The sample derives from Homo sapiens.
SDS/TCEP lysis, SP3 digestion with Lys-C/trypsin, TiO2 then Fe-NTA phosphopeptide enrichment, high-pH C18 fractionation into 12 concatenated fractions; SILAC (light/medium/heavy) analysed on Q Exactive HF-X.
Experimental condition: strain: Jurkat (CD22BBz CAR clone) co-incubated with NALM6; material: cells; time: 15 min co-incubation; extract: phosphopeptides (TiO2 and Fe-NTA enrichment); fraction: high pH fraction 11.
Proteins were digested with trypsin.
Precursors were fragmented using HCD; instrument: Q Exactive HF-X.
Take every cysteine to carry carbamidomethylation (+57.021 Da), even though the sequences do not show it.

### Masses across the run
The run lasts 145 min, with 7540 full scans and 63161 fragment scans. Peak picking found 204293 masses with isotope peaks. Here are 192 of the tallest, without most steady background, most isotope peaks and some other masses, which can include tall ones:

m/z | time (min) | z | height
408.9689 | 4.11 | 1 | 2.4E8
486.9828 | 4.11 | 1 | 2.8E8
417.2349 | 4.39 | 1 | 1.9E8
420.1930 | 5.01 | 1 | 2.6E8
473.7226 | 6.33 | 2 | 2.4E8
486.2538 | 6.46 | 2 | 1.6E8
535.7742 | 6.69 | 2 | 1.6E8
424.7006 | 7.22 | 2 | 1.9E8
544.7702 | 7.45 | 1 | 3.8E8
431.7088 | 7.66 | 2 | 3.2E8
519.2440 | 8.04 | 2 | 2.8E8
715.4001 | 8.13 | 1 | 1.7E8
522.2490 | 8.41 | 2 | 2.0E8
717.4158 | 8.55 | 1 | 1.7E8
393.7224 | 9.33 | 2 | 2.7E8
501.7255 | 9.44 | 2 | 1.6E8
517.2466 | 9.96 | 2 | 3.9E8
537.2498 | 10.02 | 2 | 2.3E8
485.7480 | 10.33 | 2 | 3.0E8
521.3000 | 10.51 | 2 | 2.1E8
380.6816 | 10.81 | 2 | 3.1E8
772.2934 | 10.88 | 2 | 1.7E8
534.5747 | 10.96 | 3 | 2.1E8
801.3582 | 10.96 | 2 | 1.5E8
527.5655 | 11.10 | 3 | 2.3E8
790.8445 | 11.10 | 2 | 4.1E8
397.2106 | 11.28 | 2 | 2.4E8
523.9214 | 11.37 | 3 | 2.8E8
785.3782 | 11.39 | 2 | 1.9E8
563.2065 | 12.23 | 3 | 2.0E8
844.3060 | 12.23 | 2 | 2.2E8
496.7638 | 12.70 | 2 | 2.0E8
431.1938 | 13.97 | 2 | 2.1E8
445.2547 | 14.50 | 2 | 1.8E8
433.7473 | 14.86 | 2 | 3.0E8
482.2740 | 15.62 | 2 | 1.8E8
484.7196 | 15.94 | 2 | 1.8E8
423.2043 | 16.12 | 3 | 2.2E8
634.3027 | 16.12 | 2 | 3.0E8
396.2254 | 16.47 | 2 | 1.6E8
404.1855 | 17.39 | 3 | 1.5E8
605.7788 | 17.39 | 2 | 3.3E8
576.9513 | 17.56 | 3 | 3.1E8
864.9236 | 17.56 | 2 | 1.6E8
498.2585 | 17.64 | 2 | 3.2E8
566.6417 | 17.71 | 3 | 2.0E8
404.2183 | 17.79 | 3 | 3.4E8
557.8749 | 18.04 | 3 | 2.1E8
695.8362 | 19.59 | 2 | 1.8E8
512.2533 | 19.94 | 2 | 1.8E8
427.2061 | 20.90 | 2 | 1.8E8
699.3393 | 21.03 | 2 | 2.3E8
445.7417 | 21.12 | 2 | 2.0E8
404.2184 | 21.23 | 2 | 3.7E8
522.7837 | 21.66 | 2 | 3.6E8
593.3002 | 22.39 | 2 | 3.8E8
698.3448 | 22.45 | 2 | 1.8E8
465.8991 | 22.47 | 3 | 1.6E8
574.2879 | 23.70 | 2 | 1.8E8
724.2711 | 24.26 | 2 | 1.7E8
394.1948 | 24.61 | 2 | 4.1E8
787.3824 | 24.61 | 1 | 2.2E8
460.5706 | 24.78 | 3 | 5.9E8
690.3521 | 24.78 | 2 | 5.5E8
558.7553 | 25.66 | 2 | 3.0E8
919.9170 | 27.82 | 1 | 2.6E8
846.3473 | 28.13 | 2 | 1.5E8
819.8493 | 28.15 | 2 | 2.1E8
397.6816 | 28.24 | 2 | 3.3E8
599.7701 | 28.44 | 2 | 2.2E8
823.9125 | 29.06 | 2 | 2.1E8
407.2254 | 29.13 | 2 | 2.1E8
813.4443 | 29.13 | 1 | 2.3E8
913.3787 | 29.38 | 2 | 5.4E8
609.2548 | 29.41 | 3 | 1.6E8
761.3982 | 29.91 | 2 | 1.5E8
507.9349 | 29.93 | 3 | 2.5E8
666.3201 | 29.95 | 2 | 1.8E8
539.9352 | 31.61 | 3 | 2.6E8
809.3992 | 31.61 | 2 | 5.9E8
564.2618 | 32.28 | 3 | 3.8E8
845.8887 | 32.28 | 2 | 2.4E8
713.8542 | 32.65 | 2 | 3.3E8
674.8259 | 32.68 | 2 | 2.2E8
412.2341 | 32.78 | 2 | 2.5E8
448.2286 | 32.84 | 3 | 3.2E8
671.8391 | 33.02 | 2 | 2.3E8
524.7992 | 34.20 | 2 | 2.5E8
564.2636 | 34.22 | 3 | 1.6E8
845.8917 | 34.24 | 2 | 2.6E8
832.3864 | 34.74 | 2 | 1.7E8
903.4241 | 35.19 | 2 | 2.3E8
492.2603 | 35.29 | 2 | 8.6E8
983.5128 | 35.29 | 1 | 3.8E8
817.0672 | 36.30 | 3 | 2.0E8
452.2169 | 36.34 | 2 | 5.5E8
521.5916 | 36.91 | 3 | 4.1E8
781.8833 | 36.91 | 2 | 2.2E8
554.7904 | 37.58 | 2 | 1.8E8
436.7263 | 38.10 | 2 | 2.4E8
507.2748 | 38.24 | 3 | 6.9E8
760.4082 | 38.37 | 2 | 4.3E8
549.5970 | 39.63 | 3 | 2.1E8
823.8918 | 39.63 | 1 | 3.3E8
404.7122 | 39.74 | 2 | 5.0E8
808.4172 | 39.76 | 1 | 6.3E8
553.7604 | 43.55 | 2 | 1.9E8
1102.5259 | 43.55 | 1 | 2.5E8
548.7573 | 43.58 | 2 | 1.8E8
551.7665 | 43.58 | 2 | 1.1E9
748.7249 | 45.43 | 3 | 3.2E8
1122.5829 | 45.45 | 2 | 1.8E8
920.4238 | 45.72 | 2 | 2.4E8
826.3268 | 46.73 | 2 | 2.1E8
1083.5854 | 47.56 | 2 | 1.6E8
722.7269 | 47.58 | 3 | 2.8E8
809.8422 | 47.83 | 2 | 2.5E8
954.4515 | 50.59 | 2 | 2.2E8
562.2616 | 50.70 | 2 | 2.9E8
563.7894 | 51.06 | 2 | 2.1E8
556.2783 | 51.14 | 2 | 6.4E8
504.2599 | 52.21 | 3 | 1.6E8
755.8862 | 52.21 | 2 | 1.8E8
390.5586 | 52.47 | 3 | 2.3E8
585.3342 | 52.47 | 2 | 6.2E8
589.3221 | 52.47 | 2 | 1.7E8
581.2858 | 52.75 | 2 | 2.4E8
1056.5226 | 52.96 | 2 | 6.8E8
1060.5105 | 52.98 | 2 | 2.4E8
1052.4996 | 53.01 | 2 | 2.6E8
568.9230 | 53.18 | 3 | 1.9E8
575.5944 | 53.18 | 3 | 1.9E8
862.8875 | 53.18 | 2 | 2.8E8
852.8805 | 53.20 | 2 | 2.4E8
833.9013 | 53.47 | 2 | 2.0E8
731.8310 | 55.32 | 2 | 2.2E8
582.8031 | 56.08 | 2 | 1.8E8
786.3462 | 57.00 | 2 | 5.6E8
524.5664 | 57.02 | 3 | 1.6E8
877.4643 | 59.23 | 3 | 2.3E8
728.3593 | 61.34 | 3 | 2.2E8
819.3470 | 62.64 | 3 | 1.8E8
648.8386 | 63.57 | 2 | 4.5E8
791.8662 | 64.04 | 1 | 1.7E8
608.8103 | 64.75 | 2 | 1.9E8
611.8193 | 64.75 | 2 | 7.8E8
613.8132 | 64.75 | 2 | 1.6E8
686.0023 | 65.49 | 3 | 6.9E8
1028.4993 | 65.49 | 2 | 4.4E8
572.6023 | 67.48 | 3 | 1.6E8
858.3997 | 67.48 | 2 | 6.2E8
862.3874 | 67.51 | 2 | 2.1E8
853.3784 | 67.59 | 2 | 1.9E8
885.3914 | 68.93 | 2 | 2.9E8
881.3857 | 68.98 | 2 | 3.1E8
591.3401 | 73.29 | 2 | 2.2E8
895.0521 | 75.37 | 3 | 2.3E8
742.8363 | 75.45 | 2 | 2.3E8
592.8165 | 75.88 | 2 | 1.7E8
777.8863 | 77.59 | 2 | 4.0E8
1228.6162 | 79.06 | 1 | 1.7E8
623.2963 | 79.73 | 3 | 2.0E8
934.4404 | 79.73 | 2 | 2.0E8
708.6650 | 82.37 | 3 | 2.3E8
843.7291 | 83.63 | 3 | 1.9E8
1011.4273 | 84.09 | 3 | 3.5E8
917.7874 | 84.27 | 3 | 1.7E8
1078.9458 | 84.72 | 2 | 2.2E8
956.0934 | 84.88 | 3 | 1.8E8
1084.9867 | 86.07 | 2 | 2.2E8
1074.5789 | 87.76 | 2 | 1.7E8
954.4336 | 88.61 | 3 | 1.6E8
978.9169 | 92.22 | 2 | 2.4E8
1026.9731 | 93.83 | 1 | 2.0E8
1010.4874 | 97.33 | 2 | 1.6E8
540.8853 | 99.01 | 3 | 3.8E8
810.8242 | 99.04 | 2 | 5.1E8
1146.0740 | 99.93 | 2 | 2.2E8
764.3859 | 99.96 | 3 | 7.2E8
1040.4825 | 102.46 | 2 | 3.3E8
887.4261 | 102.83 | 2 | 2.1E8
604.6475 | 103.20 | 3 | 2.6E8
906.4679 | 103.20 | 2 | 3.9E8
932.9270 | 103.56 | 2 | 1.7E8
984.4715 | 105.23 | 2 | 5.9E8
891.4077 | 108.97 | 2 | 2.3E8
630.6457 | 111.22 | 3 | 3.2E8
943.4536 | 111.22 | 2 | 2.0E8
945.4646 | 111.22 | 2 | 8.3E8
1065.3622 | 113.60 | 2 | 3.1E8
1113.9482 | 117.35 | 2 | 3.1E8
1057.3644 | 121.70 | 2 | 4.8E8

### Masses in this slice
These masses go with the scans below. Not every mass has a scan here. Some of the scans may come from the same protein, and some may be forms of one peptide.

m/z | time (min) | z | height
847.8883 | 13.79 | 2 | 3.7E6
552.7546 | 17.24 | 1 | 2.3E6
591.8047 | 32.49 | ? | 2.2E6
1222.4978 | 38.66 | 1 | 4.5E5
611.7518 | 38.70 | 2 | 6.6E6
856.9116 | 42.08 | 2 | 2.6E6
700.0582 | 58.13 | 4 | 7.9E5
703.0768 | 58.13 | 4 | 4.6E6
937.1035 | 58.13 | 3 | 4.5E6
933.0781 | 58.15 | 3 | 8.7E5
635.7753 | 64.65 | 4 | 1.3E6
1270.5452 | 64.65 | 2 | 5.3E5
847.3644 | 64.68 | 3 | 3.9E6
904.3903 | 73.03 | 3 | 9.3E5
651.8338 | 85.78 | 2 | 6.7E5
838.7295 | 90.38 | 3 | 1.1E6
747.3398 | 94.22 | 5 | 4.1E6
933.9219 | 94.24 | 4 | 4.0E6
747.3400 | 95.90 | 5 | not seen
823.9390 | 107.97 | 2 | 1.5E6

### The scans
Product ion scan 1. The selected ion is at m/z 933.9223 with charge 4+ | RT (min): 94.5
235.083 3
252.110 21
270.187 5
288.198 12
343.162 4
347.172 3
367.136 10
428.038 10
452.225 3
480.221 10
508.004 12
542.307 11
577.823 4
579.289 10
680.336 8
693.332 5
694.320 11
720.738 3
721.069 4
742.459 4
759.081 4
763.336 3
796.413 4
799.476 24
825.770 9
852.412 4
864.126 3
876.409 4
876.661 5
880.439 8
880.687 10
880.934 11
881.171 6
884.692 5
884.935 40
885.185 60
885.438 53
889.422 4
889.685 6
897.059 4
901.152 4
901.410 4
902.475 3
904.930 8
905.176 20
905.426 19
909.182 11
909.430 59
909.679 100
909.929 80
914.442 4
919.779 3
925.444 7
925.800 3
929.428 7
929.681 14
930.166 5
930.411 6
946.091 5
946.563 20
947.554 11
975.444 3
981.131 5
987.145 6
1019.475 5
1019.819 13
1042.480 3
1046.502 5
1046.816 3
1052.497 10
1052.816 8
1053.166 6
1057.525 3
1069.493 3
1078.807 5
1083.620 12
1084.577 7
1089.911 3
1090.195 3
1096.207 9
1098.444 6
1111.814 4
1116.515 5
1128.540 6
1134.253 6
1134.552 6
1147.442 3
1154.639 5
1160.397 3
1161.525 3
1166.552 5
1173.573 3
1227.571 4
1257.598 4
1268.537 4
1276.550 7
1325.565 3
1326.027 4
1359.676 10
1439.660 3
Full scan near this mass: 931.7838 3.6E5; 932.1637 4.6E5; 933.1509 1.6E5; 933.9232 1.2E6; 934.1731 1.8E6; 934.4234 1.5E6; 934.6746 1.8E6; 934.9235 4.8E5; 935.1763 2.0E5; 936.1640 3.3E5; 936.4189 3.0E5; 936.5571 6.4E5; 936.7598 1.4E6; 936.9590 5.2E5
Putative IDs:
* HNDIVDS[+79.9663]DSDAEDR[+6.0201]GTLS[+79.9663]AELTAAHFGGGGGLLHK[+4.0251] | outside chance
* HNDIVDS[+79.9663]DS[+79.9663]DAEDR[+6.0201]GTLSAELTAAHFGGGGGLLHK[+4.0251] | outside chance
* HNDIVDS[+79.9663]DSDAEDR[+6.0201]GT[+79.9663]LSAELTAAHFGGGGGLLHK[+4.0251] | outside chance
* HNDIVDSDS[+79.9663]DAEDR[+6.0201]GTLS[+79.9663]AELTAAHFGGGGGLLHK[+4.0251] | outside chance
Positional isomers that this scan does not fully resolve.
From: Nucleolar protein 14 (NOP14, P78316), if the peptide is right
Fragment matches for the leading candidate: 288.198 y2 | 742.459 y8 | 799.476 y9 | 1083.620 y11 | 542.307 y11^2+ | 1154.639 y12 | 577.823 y12^2+ | 919.779 y27^3+ | 252.110 b2 | 367.136 b3 | 480.221 b4 | 579.289 b5 | 694.320 b6 | 1147.442 b20^2+ | 270.187 y2-H2O | 235.083 b2-NH3 | 763.336 b7-H3PO4 | 1160.397 b10-H2O | 1098.444 b20-H3PO4^2+ | 1276.550 b24-H3PO4^2+ | 452.225 a4 | 909.430 precursor-H3PO4^4+ | 929.428 precursor-H2O^4+ | 929.681 precursor-NH3^4+ | 343.162 internal-NDI | 909.679 precursor-H3PO4^4+ iso1 | 909.929 precursor-H3PO4^4+ iso2

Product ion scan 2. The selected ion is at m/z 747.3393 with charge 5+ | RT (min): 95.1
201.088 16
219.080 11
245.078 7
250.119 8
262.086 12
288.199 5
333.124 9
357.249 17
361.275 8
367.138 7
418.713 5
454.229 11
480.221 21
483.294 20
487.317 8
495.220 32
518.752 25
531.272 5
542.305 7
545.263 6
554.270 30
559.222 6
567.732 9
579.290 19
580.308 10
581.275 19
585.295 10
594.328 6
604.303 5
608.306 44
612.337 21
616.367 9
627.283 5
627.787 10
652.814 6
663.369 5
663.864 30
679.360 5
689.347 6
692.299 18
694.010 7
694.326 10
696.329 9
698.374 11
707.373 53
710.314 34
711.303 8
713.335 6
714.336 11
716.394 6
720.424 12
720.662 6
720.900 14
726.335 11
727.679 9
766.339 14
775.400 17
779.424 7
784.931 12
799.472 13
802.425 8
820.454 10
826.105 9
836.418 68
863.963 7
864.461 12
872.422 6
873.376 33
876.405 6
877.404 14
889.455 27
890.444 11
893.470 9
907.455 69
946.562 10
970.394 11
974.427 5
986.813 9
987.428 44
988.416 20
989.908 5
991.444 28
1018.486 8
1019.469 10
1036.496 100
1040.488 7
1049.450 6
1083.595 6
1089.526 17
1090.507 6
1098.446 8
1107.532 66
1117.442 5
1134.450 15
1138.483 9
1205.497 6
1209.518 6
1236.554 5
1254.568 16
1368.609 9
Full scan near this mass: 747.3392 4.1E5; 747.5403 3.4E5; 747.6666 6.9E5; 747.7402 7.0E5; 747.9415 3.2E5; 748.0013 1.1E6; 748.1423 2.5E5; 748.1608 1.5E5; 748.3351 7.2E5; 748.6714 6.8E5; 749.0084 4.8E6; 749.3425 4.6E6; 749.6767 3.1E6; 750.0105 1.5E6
Putative IDs:
* HNDIVDS[+79.9663]DS[+79.9663]DAEDR[+6.0201]GTLSAELTAAHFGGGGGLLHK[+4.0251] | uncertain
* HNDIVDS[+79.9663]DSDAEDR[+6.0201]GT[+79.9663]LSAELTAAHFGGGGGLLHK[+4.0251] | outside chance
* HNDIVDSDS[+79.9663]DAEDR[+6.0201]GT[+79.9663]LSAELTAAHFGGGGGLLHK[+4.0251] | outside chance
* HNDIVDS[+79.9663]DSDAEDR[+6.0201]GTLS[+79.9663]AELTAAHFGGGGGLLHK[+4.0251] | outside chance
Positional isomers that this scan does not fully resolve.
From: Nucleolar protein 14 (NOP14, P78316)
Fragment matches for the leading candidate: 288.199 y2 | 799.472 y9 | 1083.595 y11 | 542.305 y11^2+ | 663.864 y14^2+ | 784.931 y16^2+ | 820.454 y17^2+ | 863.963 y18^2+ | 367.138 b3 | 480.221 b4 | 579.290 b5 | 694.326 b6 | 1098.446 b20-H3PO4^2+ | 1205.497 b22-H3PO4^2+ | 864.461 y18^2+ iso1

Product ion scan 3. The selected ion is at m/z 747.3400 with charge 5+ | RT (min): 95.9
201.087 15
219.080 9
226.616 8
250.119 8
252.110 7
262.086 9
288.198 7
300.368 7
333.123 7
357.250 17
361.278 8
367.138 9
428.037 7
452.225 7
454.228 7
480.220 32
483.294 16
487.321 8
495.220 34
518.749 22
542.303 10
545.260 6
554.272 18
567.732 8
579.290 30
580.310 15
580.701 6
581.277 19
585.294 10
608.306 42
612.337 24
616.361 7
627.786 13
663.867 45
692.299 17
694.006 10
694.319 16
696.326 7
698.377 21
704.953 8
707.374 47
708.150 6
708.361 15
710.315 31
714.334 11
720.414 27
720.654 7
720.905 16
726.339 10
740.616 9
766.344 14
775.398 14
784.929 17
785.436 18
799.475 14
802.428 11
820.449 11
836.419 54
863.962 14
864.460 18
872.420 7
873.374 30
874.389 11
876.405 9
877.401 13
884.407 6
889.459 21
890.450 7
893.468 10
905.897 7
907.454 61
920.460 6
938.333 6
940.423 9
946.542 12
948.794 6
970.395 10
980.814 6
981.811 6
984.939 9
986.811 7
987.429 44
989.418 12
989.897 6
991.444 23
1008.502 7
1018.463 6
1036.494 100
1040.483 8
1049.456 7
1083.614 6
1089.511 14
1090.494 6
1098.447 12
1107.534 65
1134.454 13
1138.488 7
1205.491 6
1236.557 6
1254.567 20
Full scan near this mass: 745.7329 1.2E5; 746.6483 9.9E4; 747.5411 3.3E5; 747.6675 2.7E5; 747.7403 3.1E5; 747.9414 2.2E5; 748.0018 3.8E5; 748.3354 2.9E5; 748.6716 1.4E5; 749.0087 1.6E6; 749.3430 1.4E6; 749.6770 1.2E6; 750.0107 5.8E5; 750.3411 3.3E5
Putative IDs:
* HNDIVDS[+79.9663]DS[+79.9663]DAEDR[+6.0201]GTLSAELTAAHFGGGGGLLHK[+4.0251] | favoured
* HNDIVDS[+79.9663]DSDAEDR[+6.0201]GT[+79.9663]LSAELTAAHFGGGGGLLHK[+4.0251] | outside chance
* HNDIVDSDS[+79.9663]DAEDR[+6.0201]GT[+79.9663]LSAELTAAHFGGGGGLLHK[+4.0251] | outside chance
Positional isomers that this scan does not fully resolve.
From: Nucleolar protein 14 (NOP14, P78316)
Fragment matches for the leading candidate: 288.198 y2 | 799.475 y9 | 946.542 y10 | 1083.614 y11 | 542.303 y11^2+ | 663.867 y14^2+ | 720.414 y15^2+ | 784.929 y16^2+ | 820.449 y17^2+ | 863.962 y18^2+ | 252.110 b2 | 367.138 b3 | 480.220 b4 | 579.290 b5 | 694.319 b6 | 580.701 b10-H3PO4^2+ | 938.333 b16-H2O^2+ | 1098.447 b20-H3PO4^2+ | 452.225 a4 | 785.436 y16^2+ iso1 | 864.460 y18^2+ iso1

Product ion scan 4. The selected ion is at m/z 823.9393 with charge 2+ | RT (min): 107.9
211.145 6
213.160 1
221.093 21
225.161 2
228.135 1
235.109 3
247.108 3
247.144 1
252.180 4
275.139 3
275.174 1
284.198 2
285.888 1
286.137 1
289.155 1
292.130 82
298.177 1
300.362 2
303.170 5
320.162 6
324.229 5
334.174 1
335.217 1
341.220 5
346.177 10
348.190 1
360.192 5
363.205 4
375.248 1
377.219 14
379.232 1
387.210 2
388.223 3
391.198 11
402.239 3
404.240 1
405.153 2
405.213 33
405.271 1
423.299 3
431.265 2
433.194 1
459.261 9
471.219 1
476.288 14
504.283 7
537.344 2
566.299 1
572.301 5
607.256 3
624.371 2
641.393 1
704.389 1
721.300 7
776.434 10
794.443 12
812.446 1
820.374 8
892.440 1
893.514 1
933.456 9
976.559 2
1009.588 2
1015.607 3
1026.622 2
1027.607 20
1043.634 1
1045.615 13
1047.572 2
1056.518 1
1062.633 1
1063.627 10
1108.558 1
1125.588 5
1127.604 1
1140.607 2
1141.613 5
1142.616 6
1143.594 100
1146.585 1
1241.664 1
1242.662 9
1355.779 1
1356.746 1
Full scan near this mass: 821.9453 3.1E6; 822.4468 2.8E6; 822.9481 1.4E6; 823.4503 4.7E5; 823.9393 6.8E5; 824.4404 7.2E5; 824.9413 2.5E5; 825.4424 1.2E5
Putative IDs: none found

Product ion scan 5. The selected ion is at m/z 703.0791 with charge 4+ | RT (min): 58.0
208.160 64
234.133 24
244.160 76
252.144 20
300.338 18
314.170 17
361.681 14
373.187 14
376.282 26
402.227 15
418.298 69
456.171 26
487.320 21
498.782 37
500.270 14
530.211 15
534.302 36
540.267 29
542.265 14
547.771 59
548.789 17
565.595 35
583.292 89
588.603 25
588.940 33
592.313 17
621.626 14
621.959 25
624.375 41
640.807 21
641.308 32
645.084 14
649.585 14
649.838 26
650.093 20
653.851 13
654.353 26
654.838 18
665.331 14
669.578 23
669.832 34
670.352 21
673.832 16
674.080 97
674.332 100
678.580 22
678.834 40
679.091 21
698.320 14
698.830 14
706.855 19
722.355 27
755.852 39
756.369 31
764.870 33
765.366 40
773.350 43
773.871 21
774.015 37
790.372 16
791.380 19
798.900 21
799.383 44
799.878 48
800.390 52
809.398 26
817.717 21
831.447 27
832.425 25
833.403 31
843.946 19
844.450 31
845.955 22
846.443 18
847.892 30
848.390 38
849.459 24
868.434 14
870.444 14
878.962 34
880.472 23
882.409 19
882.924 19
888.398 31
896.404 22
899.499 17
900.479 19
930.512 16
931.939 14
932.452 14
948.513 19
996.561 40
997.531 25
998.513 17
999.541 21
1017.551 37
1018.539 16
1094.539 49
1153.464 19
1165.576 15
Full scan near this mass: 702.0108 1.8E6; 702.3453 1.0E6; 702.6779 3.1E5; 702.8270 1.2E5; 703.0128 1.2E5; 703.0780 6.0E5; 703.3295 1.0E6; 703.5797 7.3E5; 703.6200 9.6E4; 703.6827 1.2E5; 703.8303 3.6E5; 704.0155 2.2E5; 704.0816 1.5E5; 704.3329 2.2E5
Putative IDs:
* EK[+4.0251]K[+4.0251]PGDGEVS[+79.9663]PSTEDAPFQHS[+79.9663]PLGK[+4.0251] | probable
From: Germinal-center associated nuclear protein (MCM3AP, O60318)
Fragment matches: 208.160 y2 | 418.298 y4 | 722.355 y6 | 361.681 y6^2+ | 1094.539 y9 | 547.771 y9^2+ | 1165.576 y10 | 583.292 y10^2+ | 640.807 y11^2+ | 755.852 y13^2+ | 847.892 y15^2+ | 565.595 y15^3+ | 849.459 b8 | 487.320 y5-H3PO4 | 624.375 y6-H3PO4 | 899.499 y8-H3PO4 | 996.561 y9-H3PO4 | 498.782 y9-H3PO4^2+ | 534.302 y10-H3PO4^2+ | 706.855 y13-H3PO4^2+ | 798.900 y15-H3PO4^2+ | 882.409 y16-H3PO4^2+ | 931.939 y17-H3PO4^2+ | 244.160 b2-H2O | 376.282 b3-H2O | 831.447 b8-H2O | 832.425 b8-NH3 | 930.512 b9-H2O | 1017.551 b10-H3PO4 | 641.308 b12-H2O^2+ | 809.398 b16-H3PO4^2+ | 678.580 precursor-H3PO4^4+ | 698.830 precursor-NH3^4+ | 373.187 internal-PFQ | 402.227 internal-K[+4.0251]PGD | 456.171 internal-PGDGE | 530.211 internal-PSTED | 678.834 precursor-H3PO4^4+ iso1 | 679.091 precursor-H3PO4^4+ iso2 | 848.390 y15^2+ iso1

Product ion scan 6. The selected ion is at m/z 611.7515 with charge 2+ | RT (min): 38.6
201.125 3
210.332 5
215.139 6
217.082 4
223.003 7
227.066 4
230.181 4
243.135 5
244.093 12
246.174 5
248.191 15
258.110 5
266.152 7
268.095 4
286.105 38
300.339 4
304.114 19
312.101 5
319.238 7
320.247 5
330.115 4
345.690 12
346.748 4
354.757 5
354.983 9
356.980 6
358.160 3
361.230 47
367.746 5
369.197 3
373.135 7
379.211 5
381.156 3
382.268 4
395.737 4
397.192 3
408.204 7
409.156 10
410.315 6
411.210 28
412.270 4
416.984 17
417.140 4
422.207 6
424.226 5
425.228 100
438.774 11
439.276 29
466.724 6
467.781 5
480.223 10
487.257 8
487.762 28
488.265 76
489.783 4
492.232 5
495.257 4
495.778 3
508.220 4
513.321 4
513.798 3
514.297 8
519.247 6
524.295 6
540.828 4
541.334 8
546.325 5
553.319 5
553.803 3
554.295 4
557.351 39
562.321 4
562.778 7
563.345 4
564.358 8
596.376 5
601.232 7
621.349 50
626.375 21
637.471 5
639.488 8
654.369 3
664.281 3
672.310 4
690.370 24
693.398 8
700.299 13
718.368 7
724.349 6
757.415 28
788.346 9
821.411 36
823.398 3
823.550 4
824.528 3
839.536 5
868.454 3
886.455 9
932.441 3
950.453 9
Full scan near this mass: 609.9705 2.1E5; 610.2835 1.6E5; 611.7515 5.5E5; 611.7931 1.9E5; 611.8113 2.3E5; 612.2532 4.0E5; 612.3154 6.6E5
Putative IDs:
* SSEMS[+79.9663]PVPM[+15.9949]R[+6.0201] | secure
From: Rap guanine nucleotide exchange factor 6 (RAPGEF6, Q8TEU7)
Fragment matches: 425.228 y3 | 524.295 y4 | 621.349 y5 | 788.346 y6 | 304.114 b3 | 361.230 y3-CH4SO | 408.204 y3-NH3 | 557.351 y5-CH4SO | 690.370 y6-H3PO4 | 724.349 y6-CH4SO | 345.690 y6-H3PO4^2+ | 821.411 y7-H3PO4 | 411.210 y7-H3PO4^2+ | 950.453 y8-H3PO4 | 519.247 y9-H3PO4^2+ | 286.105 b3-H2O | 417.140 b4-H2O | 601.232 b6-H3PO4 | 700.299 b7-H3PO4

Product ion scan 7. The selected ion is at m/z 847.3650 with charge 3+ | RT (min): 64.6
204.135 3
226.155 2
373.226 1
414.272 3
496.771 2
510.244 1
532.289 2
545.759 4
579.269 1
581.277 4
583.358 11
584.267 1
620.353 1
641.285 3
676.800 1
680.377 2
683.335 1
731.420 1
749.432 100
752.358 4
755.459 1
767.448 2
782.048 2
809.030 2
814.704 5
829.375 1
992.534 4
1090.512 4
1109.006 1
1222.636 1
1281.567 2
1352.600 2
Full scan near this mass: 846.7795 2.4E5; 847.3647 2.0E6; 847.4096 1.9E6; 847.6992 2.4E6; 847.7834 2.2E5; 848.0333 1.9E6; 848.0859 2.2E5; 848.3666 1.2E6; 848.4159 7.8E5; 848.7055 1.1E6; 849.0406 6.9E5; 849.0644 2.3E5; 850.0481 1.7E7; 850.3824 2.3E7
Putative IDs:
* KPGDGEVS[+79.9663]PSTEDAPFQHS[+79.9663]PLGK | favoured
* KPGDGEVSPS[+79.9663]TEDAPFQHS[+79.9663]PLGK | outside chance
Positional isomers that this scan does not fully resolve.
From: Germinal-center associated nuclear protein (MCM3AP, O60318)
Fragment matches for the leading candidate: 204.135 y2 | 414.272 y4 | 581.277 y5 | 1090.512 y9 | 545.759 y9^2+ | 226.155 b2 | 584.267 b6 | 683.335 b7 | 620.353 y6-H3PO4 | 992.534 y9-H3PO4 | 496.771 y9-H3PO4^2+ | 532.289 y10-H3PO4^2+ | 752.358 b8-H3PO4 | 1281.567 b13-H3PO4 | 641.285 b13-H3PO4^2+ | 1352.600 b14-H3PO4 | 676.800 b14-H3PO4^2+ | 814.704 precursor-H3PO4^3+ | 510.244 internal-PFQH

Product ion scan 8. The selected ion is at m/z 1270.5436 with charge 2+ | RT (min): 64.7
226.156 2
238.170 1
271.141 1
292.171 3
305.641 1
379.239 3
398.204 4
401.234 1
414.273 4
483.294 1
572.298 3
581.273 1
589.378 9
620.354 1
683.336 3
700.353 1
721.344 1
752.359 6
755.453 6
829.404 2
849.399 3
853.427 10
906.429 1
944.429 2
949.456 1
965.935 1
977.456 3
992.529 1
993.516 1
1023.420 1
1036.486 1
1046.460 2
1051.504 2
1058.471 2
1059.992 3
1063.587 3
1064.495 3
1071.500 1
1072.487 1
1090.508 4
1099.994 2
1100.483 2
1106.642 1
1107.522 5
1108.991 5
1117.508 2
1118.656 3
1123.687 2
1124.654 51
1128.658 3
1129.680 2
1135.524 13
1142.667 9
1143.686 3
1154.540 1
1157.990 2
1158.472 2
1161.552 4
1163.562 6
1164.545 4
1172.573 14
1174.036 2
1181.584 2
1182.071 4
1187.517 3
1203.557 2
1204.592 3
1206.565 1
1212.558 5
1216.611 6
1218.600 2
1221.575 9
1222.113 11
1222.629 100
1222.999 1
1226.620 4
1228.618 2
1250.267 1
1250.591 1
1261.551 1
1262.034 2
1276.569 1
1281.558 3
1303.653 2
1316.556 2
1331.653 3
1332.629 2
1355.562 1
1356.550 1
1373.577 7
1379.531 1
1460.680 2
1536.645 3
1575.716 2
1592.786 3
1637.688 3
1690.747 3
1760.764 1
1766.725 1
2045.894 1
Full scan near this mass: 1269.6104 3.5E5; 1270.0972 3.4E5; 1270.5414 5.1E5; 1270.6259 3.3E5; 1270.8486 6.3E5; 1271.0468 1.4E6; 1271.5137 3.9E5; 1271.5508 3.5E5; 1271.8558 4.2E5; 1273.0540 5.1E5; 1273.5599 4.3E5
Putative IDs:
* KPGDGEVS[+79.9663]PSTEDAPFQHS[+79.9663]PLGK | probable
From: Germinal-center associated nuclear protein (MCM3AP, O60318)
Fragment matches: 414.273 y4 | 581.273 y5 | 1090.508 y9 | 1161.552 y10 | 1276.569 y11 | 1690.747 y15 | 226.156 b2 | 398.204 b4 | 683.336 b7 | 1379.531 b13 | 483.294 y5-H3PO4 | 620.354 y6-H3PO4 | 992.529 y9-H3PO4 | 1072.487 y9-H2O | 1063.587 y10-H3PO4 | 1592.786 y15-H3PO4 | 1108.991 y21-H3PO4^2+ | 752.359 b8-H3PO4 | 849.399 b9-H3PO4 | 1281.558 b13-H3PO4 | 1261.551 precursor-H2O^2+ | 1262.034 precursor-NH3^2+

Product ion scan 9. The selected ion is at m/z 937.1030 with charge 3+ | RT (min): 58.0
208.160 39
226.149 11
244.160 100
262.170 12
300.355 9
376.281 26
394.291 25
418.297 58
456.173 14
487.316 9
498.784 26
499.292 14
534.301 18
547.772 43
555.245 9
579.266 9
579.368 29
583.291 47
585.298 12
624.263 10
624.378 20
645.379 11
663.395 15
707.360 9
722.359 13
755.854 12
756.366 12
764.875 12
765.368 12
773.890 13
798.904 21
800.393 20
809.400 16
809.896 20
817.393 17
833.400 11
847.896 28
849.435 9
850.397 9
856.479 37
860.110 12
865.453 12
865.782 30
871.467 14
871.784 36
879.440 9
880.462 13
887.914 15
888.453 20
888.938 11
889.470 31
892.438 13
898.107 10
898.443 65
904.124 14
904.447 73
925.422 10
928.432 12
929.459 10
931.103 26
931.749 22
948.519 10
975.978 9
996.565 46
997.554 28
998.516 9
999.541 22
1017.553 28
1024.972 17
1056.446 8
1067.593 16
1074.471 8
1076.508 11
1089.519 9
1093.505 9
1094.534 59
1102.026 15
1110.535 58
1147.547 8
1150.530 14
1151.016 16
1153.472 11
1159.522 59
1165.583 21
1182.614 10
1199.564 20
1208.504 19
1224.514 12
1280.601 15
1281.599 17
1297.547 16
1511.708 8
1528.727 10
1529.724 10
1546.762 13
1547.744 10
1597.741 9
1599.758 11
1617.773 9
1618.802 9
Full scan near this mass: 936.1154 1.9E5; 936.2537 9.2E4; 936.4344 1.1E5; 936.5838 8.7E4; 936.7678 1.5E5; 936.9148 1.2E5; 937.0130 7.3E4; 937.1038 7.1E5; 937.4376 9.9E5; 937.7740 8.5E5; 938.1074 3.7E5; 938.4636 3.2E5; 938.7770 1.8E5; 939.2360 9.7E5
Same neutral mass as scan 5, at another charge and at about the same time. The peaks in common include that scan's y4, y6, y9, y9^2+, y10, y10^2+, y13^2+ and y15^2+.
Putative IDs:
* EK[+4.0251]K[+4.0251]PGDGEVS[+79.9663]PSTEDAPFQHS[+79.9663]PLGK[+4.0251] | secure
From: Germinal-center associated nuclear protein (MCM3AP, O60318)
Fragment matches: 208.160 y2 | 418.297 y4 | 585.298 y5 | 722.359 y6 | 1094.534 y9 | 547.772 y9^2+ | 1165.583 y10 | 583.291 y10^2+ | 1280.601 y11 | 755.854 y13^2+ | 1597.741 y14 | 847.896 y15^2+ | 1208.504 y22^2+ | 262.170 b2 | 394.291 b3 | 663.395 b6 | 948.519 b9 | 1529.724 b14 | 487.316 y5-H3PO4 | 624.378 y6-H3PO4 | 833.400 y7-NH3 | 996.565 y9-H3PO4 | 1076.508 y9-H2O | 498.784 y9-H3PO4^2+ | 1067.593 y10-H3PO4 | 1147.547 y10-H2O | 534.301 y10-H3PO4^2+ | 1182.614 y11-H3PO4 | 798.904 y15-H3PO4^2+ | 1024.972 y19-H3PO4^2+ | 1159.522 y22-H3PO4^2+ | 244.160 b2-H2O | 376.281 b3-H2O | 645.379 b6-H2O | 1017.553 b10-H3PO4 | 1281.599 b12-H2O | 1511.708 b14-H2O | 1546.762 b15-H3PO4 | 773.890 b15-H3PO4^2+ | 1617.773 b16-H3PO4 | 809.400 b16-H3PO4^2+ | 904.447 precursor-H3PO4^3+ | 931.103 precursor-H2O^3+ | 456.173 internal-PGDGE | 555.245 internal-PGDGEV | 809.896 b16-H3PO4^2+ iso1

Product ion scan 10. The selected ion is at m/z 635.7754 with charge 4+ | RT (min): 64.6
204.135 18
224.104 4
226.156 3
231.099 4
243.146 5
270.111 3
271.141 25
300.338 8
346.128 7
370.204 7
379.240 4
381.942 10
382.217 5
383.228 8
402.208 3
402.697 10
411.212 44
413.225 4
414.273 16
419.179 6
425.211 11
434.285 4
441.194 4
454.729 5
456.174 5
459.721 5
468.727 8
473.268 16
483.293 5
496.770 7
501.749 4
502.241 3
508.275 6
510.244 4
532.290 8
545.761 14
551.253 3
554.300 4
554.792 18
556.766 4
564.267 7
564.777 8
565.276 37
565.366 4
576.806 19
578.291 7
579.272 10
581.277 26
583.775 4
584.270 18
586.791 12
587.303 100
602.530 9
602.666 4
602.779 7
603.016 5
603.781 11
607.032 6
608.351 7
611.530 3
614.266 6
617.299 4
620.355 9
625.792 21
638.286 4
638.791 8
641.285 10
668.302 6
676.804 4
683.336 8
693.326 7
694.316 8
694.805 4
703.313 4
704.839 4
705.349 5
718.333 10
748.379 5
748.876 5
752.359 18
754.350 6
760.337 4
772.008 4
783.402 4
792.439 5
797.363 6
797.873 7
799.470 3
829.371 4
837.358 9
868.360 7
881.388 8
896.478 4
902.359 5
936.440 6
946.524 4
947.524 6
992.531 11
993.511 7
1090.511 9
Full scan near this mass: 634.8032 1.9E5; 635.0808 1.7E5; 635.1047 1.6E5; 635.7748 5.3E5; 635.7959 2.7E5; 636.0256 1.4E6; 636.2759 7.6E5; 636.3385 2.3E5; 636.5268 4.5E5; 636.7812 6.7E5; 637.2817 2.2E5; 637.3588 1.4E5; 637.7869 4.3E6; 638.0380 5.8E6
Same neutral mass as scan 8, in a different charge state and at about the same time. Shared peaks include scan 8's b2, b7, y4, y5 and y9.
Putative IDs:
* KPGDGEVS[+79.9663]PSTEDAPFQHS[+79.9663]PLGK | secure
From: Germinal-center associated nuclear protein (MCM3AP, O60318)
Fragment matches: 204.135 y2 | 414.273 y4 | 581.277 y5 | 718.333 y6 | 1090.511 y9 | 545.761 y9^2+ | 638.791 y11^2+ | 703.313 y12^2+ | 797.363 y14^2+ | 226.156 b2 | 584.270 b6 | 683.336 b7 | 483.293 y5-H3PO4 | 620.355 y6-H3PO4 | 829.371 y7-NH3 | 992.531 y9-H3PO4 | 496.770 y9-H3PO4^2+ | 532.290 y10-H3PO4^2+ | 694.316 y12-H2O^2+ | 694.805 y12-NH3^2+ | 837.358 y15-NH3^2+ | 752.359 b8-H3PO4 | 425.211 b9-H3PO4^2+ | 936.440 b10-H3PO4 | 468.727 b10-H3PO4^2+ | 583.775 b12-H3PO4^2+ | 641.285 b13-H3PO4^2+ | 676.804 b14-H3PO4^2+ | 270.111 internal-PGD | 346.128 internal-TED | 456.174 internal-PGDGE

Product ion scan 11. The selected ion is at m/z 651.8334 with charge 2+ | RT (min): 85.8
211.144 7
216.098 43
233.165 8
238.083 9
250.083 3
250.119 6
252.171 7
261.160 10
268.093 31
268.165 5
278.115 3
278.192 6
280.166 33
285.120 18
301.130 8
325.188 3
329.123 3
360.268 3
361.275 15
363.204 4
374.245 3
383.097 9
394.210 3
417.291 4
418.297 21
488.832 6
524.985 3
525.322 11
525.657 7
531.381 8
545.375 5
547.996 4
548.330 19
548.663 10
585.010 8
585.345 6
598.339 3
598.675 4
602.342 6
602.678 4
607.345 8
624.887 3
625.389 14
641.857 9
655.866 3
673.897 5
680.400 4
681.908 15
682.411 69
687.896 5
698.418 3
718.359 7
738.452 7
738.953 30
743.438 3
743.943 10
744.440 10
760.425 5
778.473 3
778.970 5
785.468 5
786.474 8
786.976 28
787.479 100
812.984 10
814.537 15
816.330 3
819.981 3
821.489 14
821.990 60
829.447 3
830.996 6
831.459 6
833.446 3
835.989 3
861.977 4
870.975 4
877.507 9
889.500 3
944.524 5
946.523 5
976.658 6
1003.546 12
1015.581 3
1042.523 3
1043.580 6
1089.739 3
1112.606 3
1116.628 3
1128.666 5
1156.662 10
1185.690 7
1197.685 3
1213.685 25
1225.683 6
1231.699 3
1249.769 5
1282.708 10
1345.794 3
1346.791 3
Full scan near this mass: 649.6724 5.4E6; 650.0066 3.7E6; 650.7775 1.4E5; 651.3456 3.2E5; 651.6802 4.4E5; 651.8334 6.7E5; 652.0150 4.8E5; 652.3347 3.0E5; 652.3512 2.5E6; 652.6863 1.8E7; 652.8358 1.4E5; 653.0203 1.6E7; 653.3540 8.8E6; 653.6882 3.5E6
Putative IDs: unknown

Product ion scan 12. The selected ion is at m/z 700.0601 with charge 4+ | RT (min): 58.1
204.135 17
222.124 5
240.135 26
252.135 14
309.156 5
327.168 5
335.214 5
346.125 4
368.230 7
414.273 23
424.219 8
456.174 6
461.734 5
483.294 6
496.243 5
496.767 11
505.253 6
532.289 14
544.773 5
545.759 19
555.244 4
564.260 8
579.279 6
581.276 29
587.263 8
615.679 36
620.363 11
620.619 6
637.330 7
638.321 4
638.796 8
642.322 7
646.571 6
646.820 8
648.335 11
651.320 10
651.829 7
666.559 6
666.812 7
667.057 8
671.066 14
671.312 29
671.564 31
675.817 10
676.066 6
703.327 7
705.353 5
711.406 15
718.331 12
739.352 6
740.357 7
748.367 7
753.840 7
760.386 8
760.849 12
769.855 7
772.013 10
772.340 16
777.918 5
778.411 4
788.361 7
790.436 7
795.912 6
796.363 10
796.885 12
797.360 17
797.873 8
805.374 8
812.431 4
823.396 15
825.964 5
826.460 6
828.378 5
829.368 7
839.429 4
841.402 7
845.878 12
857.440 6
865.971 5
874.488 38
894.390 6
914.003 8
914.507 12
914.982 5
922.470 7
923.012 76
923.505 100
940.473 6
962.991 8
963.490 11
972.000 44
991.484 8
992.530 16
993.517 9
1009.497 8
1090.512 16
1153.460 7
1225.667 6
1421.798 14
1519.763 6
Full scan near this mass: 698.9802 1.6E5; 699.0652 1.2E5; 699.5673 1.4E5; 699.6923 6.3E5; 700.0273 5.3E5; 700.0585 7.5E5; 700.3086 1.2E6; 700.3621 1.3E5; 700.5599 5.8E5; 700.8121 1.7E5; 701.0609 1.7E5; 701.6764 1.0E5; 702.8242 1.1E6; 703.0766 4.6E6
Compared with scan 8, this peptide measures about 257.14 Da heavier. Shared peaks include that scan's y4, y5 and y9. Shifted by that mass: scan 8's b2 to 483.294 (b4 here), b7 to 940.473 (b9 here).
Putative IDs:
* EKKPGDGEVS[+79.9663]PSTEDAPFQHS[+79.9663]PLGK | secure
From: Germinal-center associated nuclear protein (MCM3AP, O60318)
Fragment matches: 204.135 y2 | 414.273 y4 | 581.276 y5 | 718.331 y6 | 1090.512 y9 | 545.759 y9^2+ | 638.796 y11^2+ | 753.840 y13^2+ | 797.360 y14^2+ | 845.878 y15^2+ | 564.260 y15^3+ | 483.294 b4 | 841.402 b8 | 940.473 b9 | 620.363 y6-H3PO4 | 828.378 y7-H2O | 829.368 y7-NH3 | 992.530 y9-H3PO4 | 496.767 y9-H3PO4^2+ | 532.289 y10-H3PO4^2+ | 748.367 y14-H3PO4^2+ | 788.361 y14-H2O^2+ | 796.885 y15-H3PO4^2+ | 240.135 b2-H2O | 368.230 b3-H2O | 637.330 b6-H2O | 638.321 b6-NH3 | 823.396 b8-H2O | 922.470 b9-H2O | 461.734 b9-H2O^2+ | 1009.497 b10-H3PO4 | 505.253 b10-H3PO4^2+ | 769.855 b15-H3PO4^2+ | 805.374 b16-H3PO4^2+ | 346.125 internal-TED | 456.174 internal-PGDGE | 555.244 internal-PGDGEV

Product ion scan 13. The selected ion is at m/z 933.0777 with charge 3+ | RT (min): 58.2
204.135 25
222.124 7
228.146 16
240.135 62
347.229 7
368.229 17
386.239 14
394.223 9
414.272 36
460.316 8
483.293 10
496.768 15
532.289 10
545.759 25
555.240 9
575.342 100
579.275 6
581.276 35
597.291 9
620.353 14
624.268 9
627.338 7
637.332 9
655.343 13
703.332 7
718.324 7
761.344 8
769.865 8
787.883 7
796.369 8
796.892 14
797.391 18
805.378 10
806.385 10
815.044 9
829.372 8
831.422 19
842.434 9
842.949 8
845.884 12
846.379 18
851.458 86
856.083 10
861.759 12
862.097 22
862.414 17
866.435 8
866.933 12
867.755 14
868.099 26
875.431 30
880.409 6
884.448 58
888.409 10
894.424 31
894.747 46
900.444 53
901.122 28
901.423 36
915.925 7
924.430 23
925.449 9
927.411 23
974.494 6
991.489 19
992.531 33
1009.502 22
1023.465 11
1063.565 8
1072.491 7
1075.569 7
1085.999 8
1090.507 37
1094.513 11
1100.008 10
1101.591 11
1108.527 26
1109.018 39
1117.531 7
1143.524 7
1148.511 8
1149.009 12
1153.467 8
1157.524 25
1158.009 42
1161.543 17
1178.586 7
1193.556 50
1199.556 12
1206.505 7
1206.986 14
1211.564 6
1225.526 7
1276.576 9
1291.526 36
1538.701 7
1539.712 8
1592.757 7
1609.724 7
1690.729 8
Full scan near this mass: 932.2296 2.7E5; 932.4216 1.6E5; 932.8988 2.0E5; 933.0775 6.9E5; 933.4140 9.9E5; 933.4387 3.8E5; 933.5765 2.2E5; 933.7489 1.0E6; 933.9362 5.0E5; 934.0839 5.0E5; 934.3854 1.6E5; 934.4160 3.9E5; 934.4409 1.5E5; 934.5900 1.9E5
The same neutral mass as scan 12, at another charge and at about the same time. Shared peaks include scan 12's b4, y2, y4, y5, y6, y9, y9^2+ and y15^2+.
Putative IDs:
* EKKPGDGEVS[+79.9663]PSTEDAPFQHS[+79.9663]PLGK | secure
From: Germinal-center associated nuclear protein (MCM3AP, O60318)
Fragment matches: 204.135 y2 | 414.272 y4 | 581.276 y5 | 718.324 y6 | 846.379 y7 | 1090.507 y9 | 545.759 y9^2+ | 1161.543 y10 | 1276.576 y11 | 1690.729 y15 | 845.884 y15^2+ | 1206.505 y22^2+ | 386.239 b3 | 483.293 b4 | 655.343 b6 | 620.353 y6-H3PO4 | 829.372 y7-NH3 | 992.531 y9-H3PO4 | 1072.491 y9-H2O | 496.768 y9-H3PO4^2+ | 1063.565 y10-H3PO4 | 1143.524 y10-H2O | 532.289 y10-H3PO4^2+ | 1178.586 y11-H3PO4 | 1592.757 y15-H3PO4 | 796.892 y15-H3PO4^2+ | 1157.524 y22-H3PO4^2+ | 240.135 b2-H2O | 368.229 b3-H2O | 637.332 b6-H2O | 1009.502 b10-H3PO4 | 1193.556 b12-H3PO4 | 597.291 b12-H3PO4^2+ | 1538.701 b15-H3PO4 | 769.865 b15-H3PO4^2+ | 1609.724 b16-H3PO4 | 805.378 b16-H3PO4^2+ | 927.411 precursor-NH3^3+ | 555.240 internal-PGDGEV | 797.391 y15-H3PO4^2+ iso1 | 1539.712 b15-H3PO4 iso1

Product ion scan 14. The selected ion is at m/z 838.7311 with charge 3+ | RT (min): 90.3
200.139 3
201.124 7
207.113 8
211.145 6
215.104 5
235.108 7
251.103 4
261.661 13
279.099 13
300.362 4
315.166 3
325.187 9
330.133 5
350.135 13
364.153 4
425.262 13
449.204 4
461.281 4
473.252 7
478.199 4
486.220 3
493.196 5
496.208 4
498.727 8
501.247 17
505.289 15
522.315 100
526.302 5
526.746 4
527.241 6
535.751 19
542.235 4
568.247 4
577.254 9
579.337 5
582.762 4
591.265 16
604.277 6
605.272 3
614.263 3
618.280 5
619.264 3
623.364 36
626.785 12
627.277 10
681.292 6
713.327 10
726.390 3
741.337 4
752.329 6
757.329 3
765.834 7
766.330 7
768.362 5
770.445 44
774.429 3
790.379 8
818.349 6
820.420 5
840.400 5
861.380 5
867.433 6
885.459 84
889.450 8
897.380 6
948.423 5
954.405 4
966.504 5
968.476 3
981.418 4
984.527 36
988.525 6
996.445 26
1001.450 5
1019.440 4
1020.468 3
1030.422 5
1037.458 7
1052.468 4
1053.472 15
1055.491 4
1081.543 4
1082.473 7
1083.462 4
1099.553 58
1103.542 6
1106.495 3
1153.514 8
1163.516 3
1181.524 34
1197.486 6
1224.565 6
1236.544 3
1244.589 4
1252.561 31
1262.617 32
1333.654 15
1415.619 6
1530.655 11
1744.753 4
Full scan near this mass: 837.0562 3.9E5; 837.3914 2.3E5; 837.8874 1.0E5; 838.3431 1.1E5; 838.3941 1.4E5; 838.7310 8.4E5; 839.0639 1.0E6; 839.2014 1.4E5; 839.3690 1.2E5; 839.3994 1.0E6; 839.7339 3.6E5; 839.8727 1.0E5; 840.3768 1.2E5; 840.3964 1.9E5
Putative IDs:
* VTYHPDGPEGQAYDVDFTPPFR[+6.0201] | secure
From: Lysine--tRNA ligase (KARS1, Q15046)
Fragment matches: 425.262 y3 | 522.315 y4 | 261.661 y4^2+ | 623.364 y5 | 885.459 y7 | 984.527 y8 | 1099.553 y9 | 1262.617 y10 | 1333.654 y11 | 201.124 b2 | 501.247 b4 | 713.327 b6 | 996.445 b9 | 498.727 b9^2+ | 1053.472 b10 | 527.241 b10^2+ | 1181.524 b11 | 591.265 b11^2+ | 1252.561 b12 | 626.785 b12^2+ | 1415.619 b13 | 1530.655 b14 | 765.834 b14^2+ | 1744.753 b16 | 505.289 y4-NH3 | 1081.543 y9-H2O | 1163.516 b11-H2O | 473.252 a4 | 1224.565 a12 | 207.113 internal-AY-CO | 215.104 internal-DV | 235.108 internal-AY | 251.103 internal-YD-CO | 279.099 internal-YD | 330.133 internal-DVD | 350.135 internal-AYD | 364.153 internal-DFT | 449.204 internal-AYDV | 493.196 internal-YDVD | 496.208 internal-PDGPE | 766.330 b14^2+ iso1

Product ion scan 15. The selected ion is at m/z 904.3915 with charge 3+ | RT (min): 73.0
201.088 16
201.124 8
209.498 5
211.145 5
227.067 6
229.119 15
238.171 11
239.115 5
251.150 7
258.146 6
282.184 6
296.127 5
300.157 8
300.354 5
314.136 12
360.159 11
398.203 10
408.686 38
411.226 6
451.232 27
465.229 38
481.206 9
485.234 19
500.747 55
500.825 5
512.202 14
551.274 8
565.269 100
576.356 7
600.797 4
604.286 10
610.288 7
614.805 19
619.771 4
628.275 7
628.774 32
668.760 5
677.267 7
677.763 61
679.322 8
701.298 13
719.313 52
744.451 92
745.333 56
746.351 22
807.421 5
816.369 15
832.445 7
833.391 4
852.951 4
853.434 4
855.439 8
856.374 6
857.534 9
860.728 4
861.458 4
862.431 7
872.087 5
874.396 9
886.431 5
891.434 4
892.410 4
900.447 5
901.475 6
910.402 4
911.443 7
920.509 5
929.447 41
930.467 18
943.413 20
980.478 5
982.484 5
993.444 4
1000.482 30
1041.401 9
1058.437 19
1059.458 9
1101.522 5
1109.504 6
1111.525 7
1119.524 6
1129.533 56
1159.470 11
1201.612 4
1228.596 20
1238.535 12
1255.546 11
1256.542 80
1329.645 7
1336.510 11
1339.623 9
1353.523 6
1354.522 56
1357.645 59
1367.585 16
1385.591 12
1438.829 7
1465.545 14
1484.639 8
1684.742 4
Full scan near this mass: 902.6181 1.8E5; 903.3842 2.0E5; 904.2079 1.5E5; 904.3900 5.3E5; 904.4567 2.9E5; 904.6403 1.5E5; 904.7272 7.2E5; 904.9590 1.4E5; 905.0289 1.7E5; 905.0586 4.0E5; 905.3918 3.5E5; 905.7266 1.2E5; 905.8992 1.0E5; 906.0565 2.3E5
Putative IDs:
* HTHLDDPIAEVEPTDS[+79.9663]EPYSCSK[+4.0251] | secure
From: Rap guanine nucleotide exchange factor 6 (RAPGEF6, Q8TEU7)
Fragment matches: 238.171 y2 | 398.203 y3 | 485.234 y4 | 874.396 y7 | 1041.401 y8 | 1354.522 y11 | 677.763 y11^2+ | 239.115 b2 | 604.286 b5 | 719.313 b6 | 360.159 b6^2+ | 816.369 b7 | 408.686 b7^2+ | 929.447 b8 | 465.229 b8^2+ | 1000.482 b9 | 500.747 b9^2+ | 1129.533 b10 | 565.269 b10^2+ | 1228.596 b11 | 614.805 b11^2+ | 1357.645 b12 | 679.322 b12^2+ | 856.374 y7-H2O | 943.413 y8-H3PO4 | 512.202 y8-H2O^2+ | 1058.437 y9-H3PO4 | 1256.542 y11-H3PO4 | 1336.510 y11-H2O | 628.774 y11-H3PO4^2+ | 668.760 y11-H2O^2+ | 1385.591 y12-H3PO4 | 1465.545 y12-H2O | 1484.639 y13-H3PO4 | 1684.742 y15-H3PO4 | 1119.524 y20-H3PO4^2+ | 701.298 b6-H2O | 911.443 b8-H2O | 982.484 b9-H2O | 1111.525 b10-H2O | 1339.623 b12-H2O | 1329.645 a12 | 201.088 internal-AE | 201.124 internal-LD-CO | 211.145 internal-PI | 229.119 internal-LD | 251.150 internal-HL | 282.184 internal-PIA | 296.127 internal-PTD-H2O | 300.157 internal-AEV | 314.136 internal-PTD | 411.226 internal-PIAE | 481.206 internal-HLDD

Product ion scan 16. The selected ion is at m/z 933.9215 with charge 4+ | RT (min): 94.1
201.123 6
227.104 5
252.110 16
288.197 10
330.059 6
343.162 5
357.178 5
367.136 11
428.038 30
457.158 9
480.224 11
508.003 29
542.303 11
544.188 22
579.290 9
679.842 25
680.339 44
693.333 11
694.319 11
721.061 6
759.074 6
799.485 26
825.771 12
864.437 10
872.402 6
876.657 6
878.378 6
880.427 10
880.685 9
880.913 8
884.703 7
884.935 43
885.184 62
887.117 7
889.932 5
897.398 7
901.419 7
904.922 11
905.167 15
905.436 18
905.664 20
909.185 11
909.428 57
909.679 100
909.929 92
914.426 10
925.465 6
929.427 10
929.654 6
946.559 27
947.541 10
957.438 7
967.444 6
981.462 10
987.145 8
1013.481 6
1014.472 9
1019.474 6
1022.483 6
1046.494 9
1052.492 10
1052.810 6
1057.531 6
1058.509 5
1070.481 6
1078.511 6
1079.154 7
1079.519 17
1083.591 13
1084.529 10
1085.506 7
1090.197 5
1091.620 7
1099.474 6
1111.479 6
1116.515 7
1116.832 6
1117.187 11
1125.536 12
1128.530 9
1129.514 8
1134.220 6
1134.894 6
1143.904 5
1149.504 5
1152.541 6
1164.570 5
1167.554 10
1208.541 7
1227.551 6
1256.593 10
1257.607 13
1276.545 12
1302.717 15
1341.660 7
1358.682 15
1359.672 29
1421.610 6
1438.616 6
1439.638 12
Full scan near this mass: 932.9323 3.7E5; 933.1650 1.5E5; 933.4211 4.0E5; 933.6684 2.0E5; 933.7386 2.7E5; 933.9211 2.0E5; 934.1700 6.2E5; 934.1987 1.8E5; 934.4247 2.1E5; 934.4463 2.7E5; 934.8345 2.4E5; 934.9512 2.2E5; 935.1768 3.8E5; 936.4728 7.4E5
Putative IDs:
* HNDIVDS[+79.9663]DS[+79.9663]DAEDR[+6.0201]GTLSAELTAAHFGGGGGLLHK[+4.0251] | outside chance
* HNDIVDS[+79.9663]DSDAEDR[+6.0201]GTLS[+79.9663]AELTAAHFGGGGGLLHK[+4.0251] | outside chance
* HNDIVDSDS[+79.9663]DAEDR[+6.0201]GTLS[+79.9663]AELTAAHFGGGGGLLHK[+4.0251] | outside chance
* HNDIVDS[+79.9663]DSDAEDR[+6.0201]GT[+79.9663]LSAELTAAHFGGGGGLLHK[+4.0251] | outside chance
Positional isomers that this scan does not fully resolve.
From: Nucleolar protein 14 (NOP14, P78316), if the peptide is right
Fragment matches for the leading candidate: 288.197 y2 | 799.485 y9 | 946.559 y10 | 1083.591 y11 | 542.303 y11^2+ | 759.074 y23^3+ | 825.771 y25^3+ | 252.110 b2 | 367.136 b3 | 480.224 b4 | 579.290 b5 | 694.319 b6 | 1111.479 b32^3+ | 878.378 b8-H3PO4 | 1276.545 b24-H3PO4^2+ | 909.428 precursor-H3PO4^4+ | 929.427 precursor-H2O^4+ | 929.654 precursor-NH3^4+ | 909.679 precursor-H3PO4^4+ iso1 | 909.929 precursor-H3PO4^4+ iso2

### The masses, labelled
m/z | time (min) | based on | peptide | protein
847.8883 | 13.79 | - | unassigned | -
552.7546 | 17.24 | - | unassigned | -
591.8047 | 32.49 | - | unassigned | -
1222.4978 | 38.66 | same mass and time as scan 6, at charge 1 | SSEMS[+79.9663]PVPM[+15.9949]R[+6.0201] | RAPGEF6
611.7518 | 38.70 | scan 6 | SSEMS[+79.9663]PVPM[+15.9949]R[+6.0201] | RAPGEF6
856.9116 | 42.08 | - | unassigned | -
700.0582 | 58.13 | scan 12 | EKKPGDGEVS[+79.9663]PSTEDAPFQHS[+79.9663]PLGK | MCM3AP
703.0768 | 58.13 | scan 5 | EK[+4.0251]K[+4.0251]PGDGEVS[+79.9663]PSTEDAPFQHS[+79.9663]PLGK[+4.0251] | MCM3AP
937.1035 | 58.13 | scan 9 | EK[+4.0251]K[+4.0251]PGDGEVS[+79.9663]PSTEDAPFQHS[+79.9663]PLGK[+4.0251] | MCM3AP
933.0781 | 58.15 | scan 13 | EKKPGDGEVS[+79.9663]PSTEDAPFQHS[+79.9663]PLGK | MCM3AP
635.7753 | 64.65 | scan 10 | KPGDGEVS[+79.9663]PSTEDAPFQHS[+79.9663]PLGK | MCM3AP
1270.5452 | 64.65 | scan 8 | KPGDGEVS[+79.9663]PSTEDAPFQHS[+79.9663]PLGK | MCM3AP
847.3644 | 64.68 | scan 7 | KPGDGEVS[+79.9663]PSTEDAPFQHS[+79.9663]PLGK (site uncertain) | MCM3AP
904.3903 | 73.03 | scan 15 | HTHLDDPIAEVEPTDS[+79.9663]EPYSCSK[+4.0251] | RAPGEF6
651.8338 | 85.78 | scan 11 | unassigned | -
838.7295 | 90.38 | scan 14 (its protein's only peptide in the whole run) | VTYHPDGPEGQAYDVDFTPPFR[+6.0201] | KARS1 (rests on one peptide)
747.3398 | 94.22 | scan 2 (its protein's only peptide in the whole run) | HNDIVDS[+79.9663]DS[+79.9663]DAEDR[+6.0201]GTLSAELTAAHFGGGGGLLHK[+4.0251] (site uncertain) | NOP14 (rests on one peptide)
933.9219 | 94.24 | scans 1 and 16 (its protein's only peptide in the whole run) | HNDIVDS[+79.9663]DSDAEDR[+6.0201]GTLS[+79.9663]AELTAAHFGGGGGLLHK[+4.0251] (only a guess) | NOP14, if the peptide is right (rests on one peptide)
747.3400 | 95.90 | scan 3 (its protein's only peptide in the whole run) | HNDIVDS[+79.9663]DS[+79.9663]DAEDR[+6.0201]GTLSAELTAAHFGGGGGLLHK[+4.0251] (site uncertain) | NOP14 (rests on one peptide)
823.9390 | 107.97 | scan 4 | unassigned | -

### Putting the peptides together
- Scans 5, 7, 8, 9, 10, 12 and 13: 2 peptides of Germinal-center associated nuclear protein (MCM3AP, O60318). These scans cover residues 518-542 of its 1980 residues.
- Scans 6 and 15: 2 peptides of Rap guanine nucleotide exchange factor 6 (RAPGEF6, Q8TEU7). These scans cover residues 1153-1162 and 1393-1415 of its 1601 residues.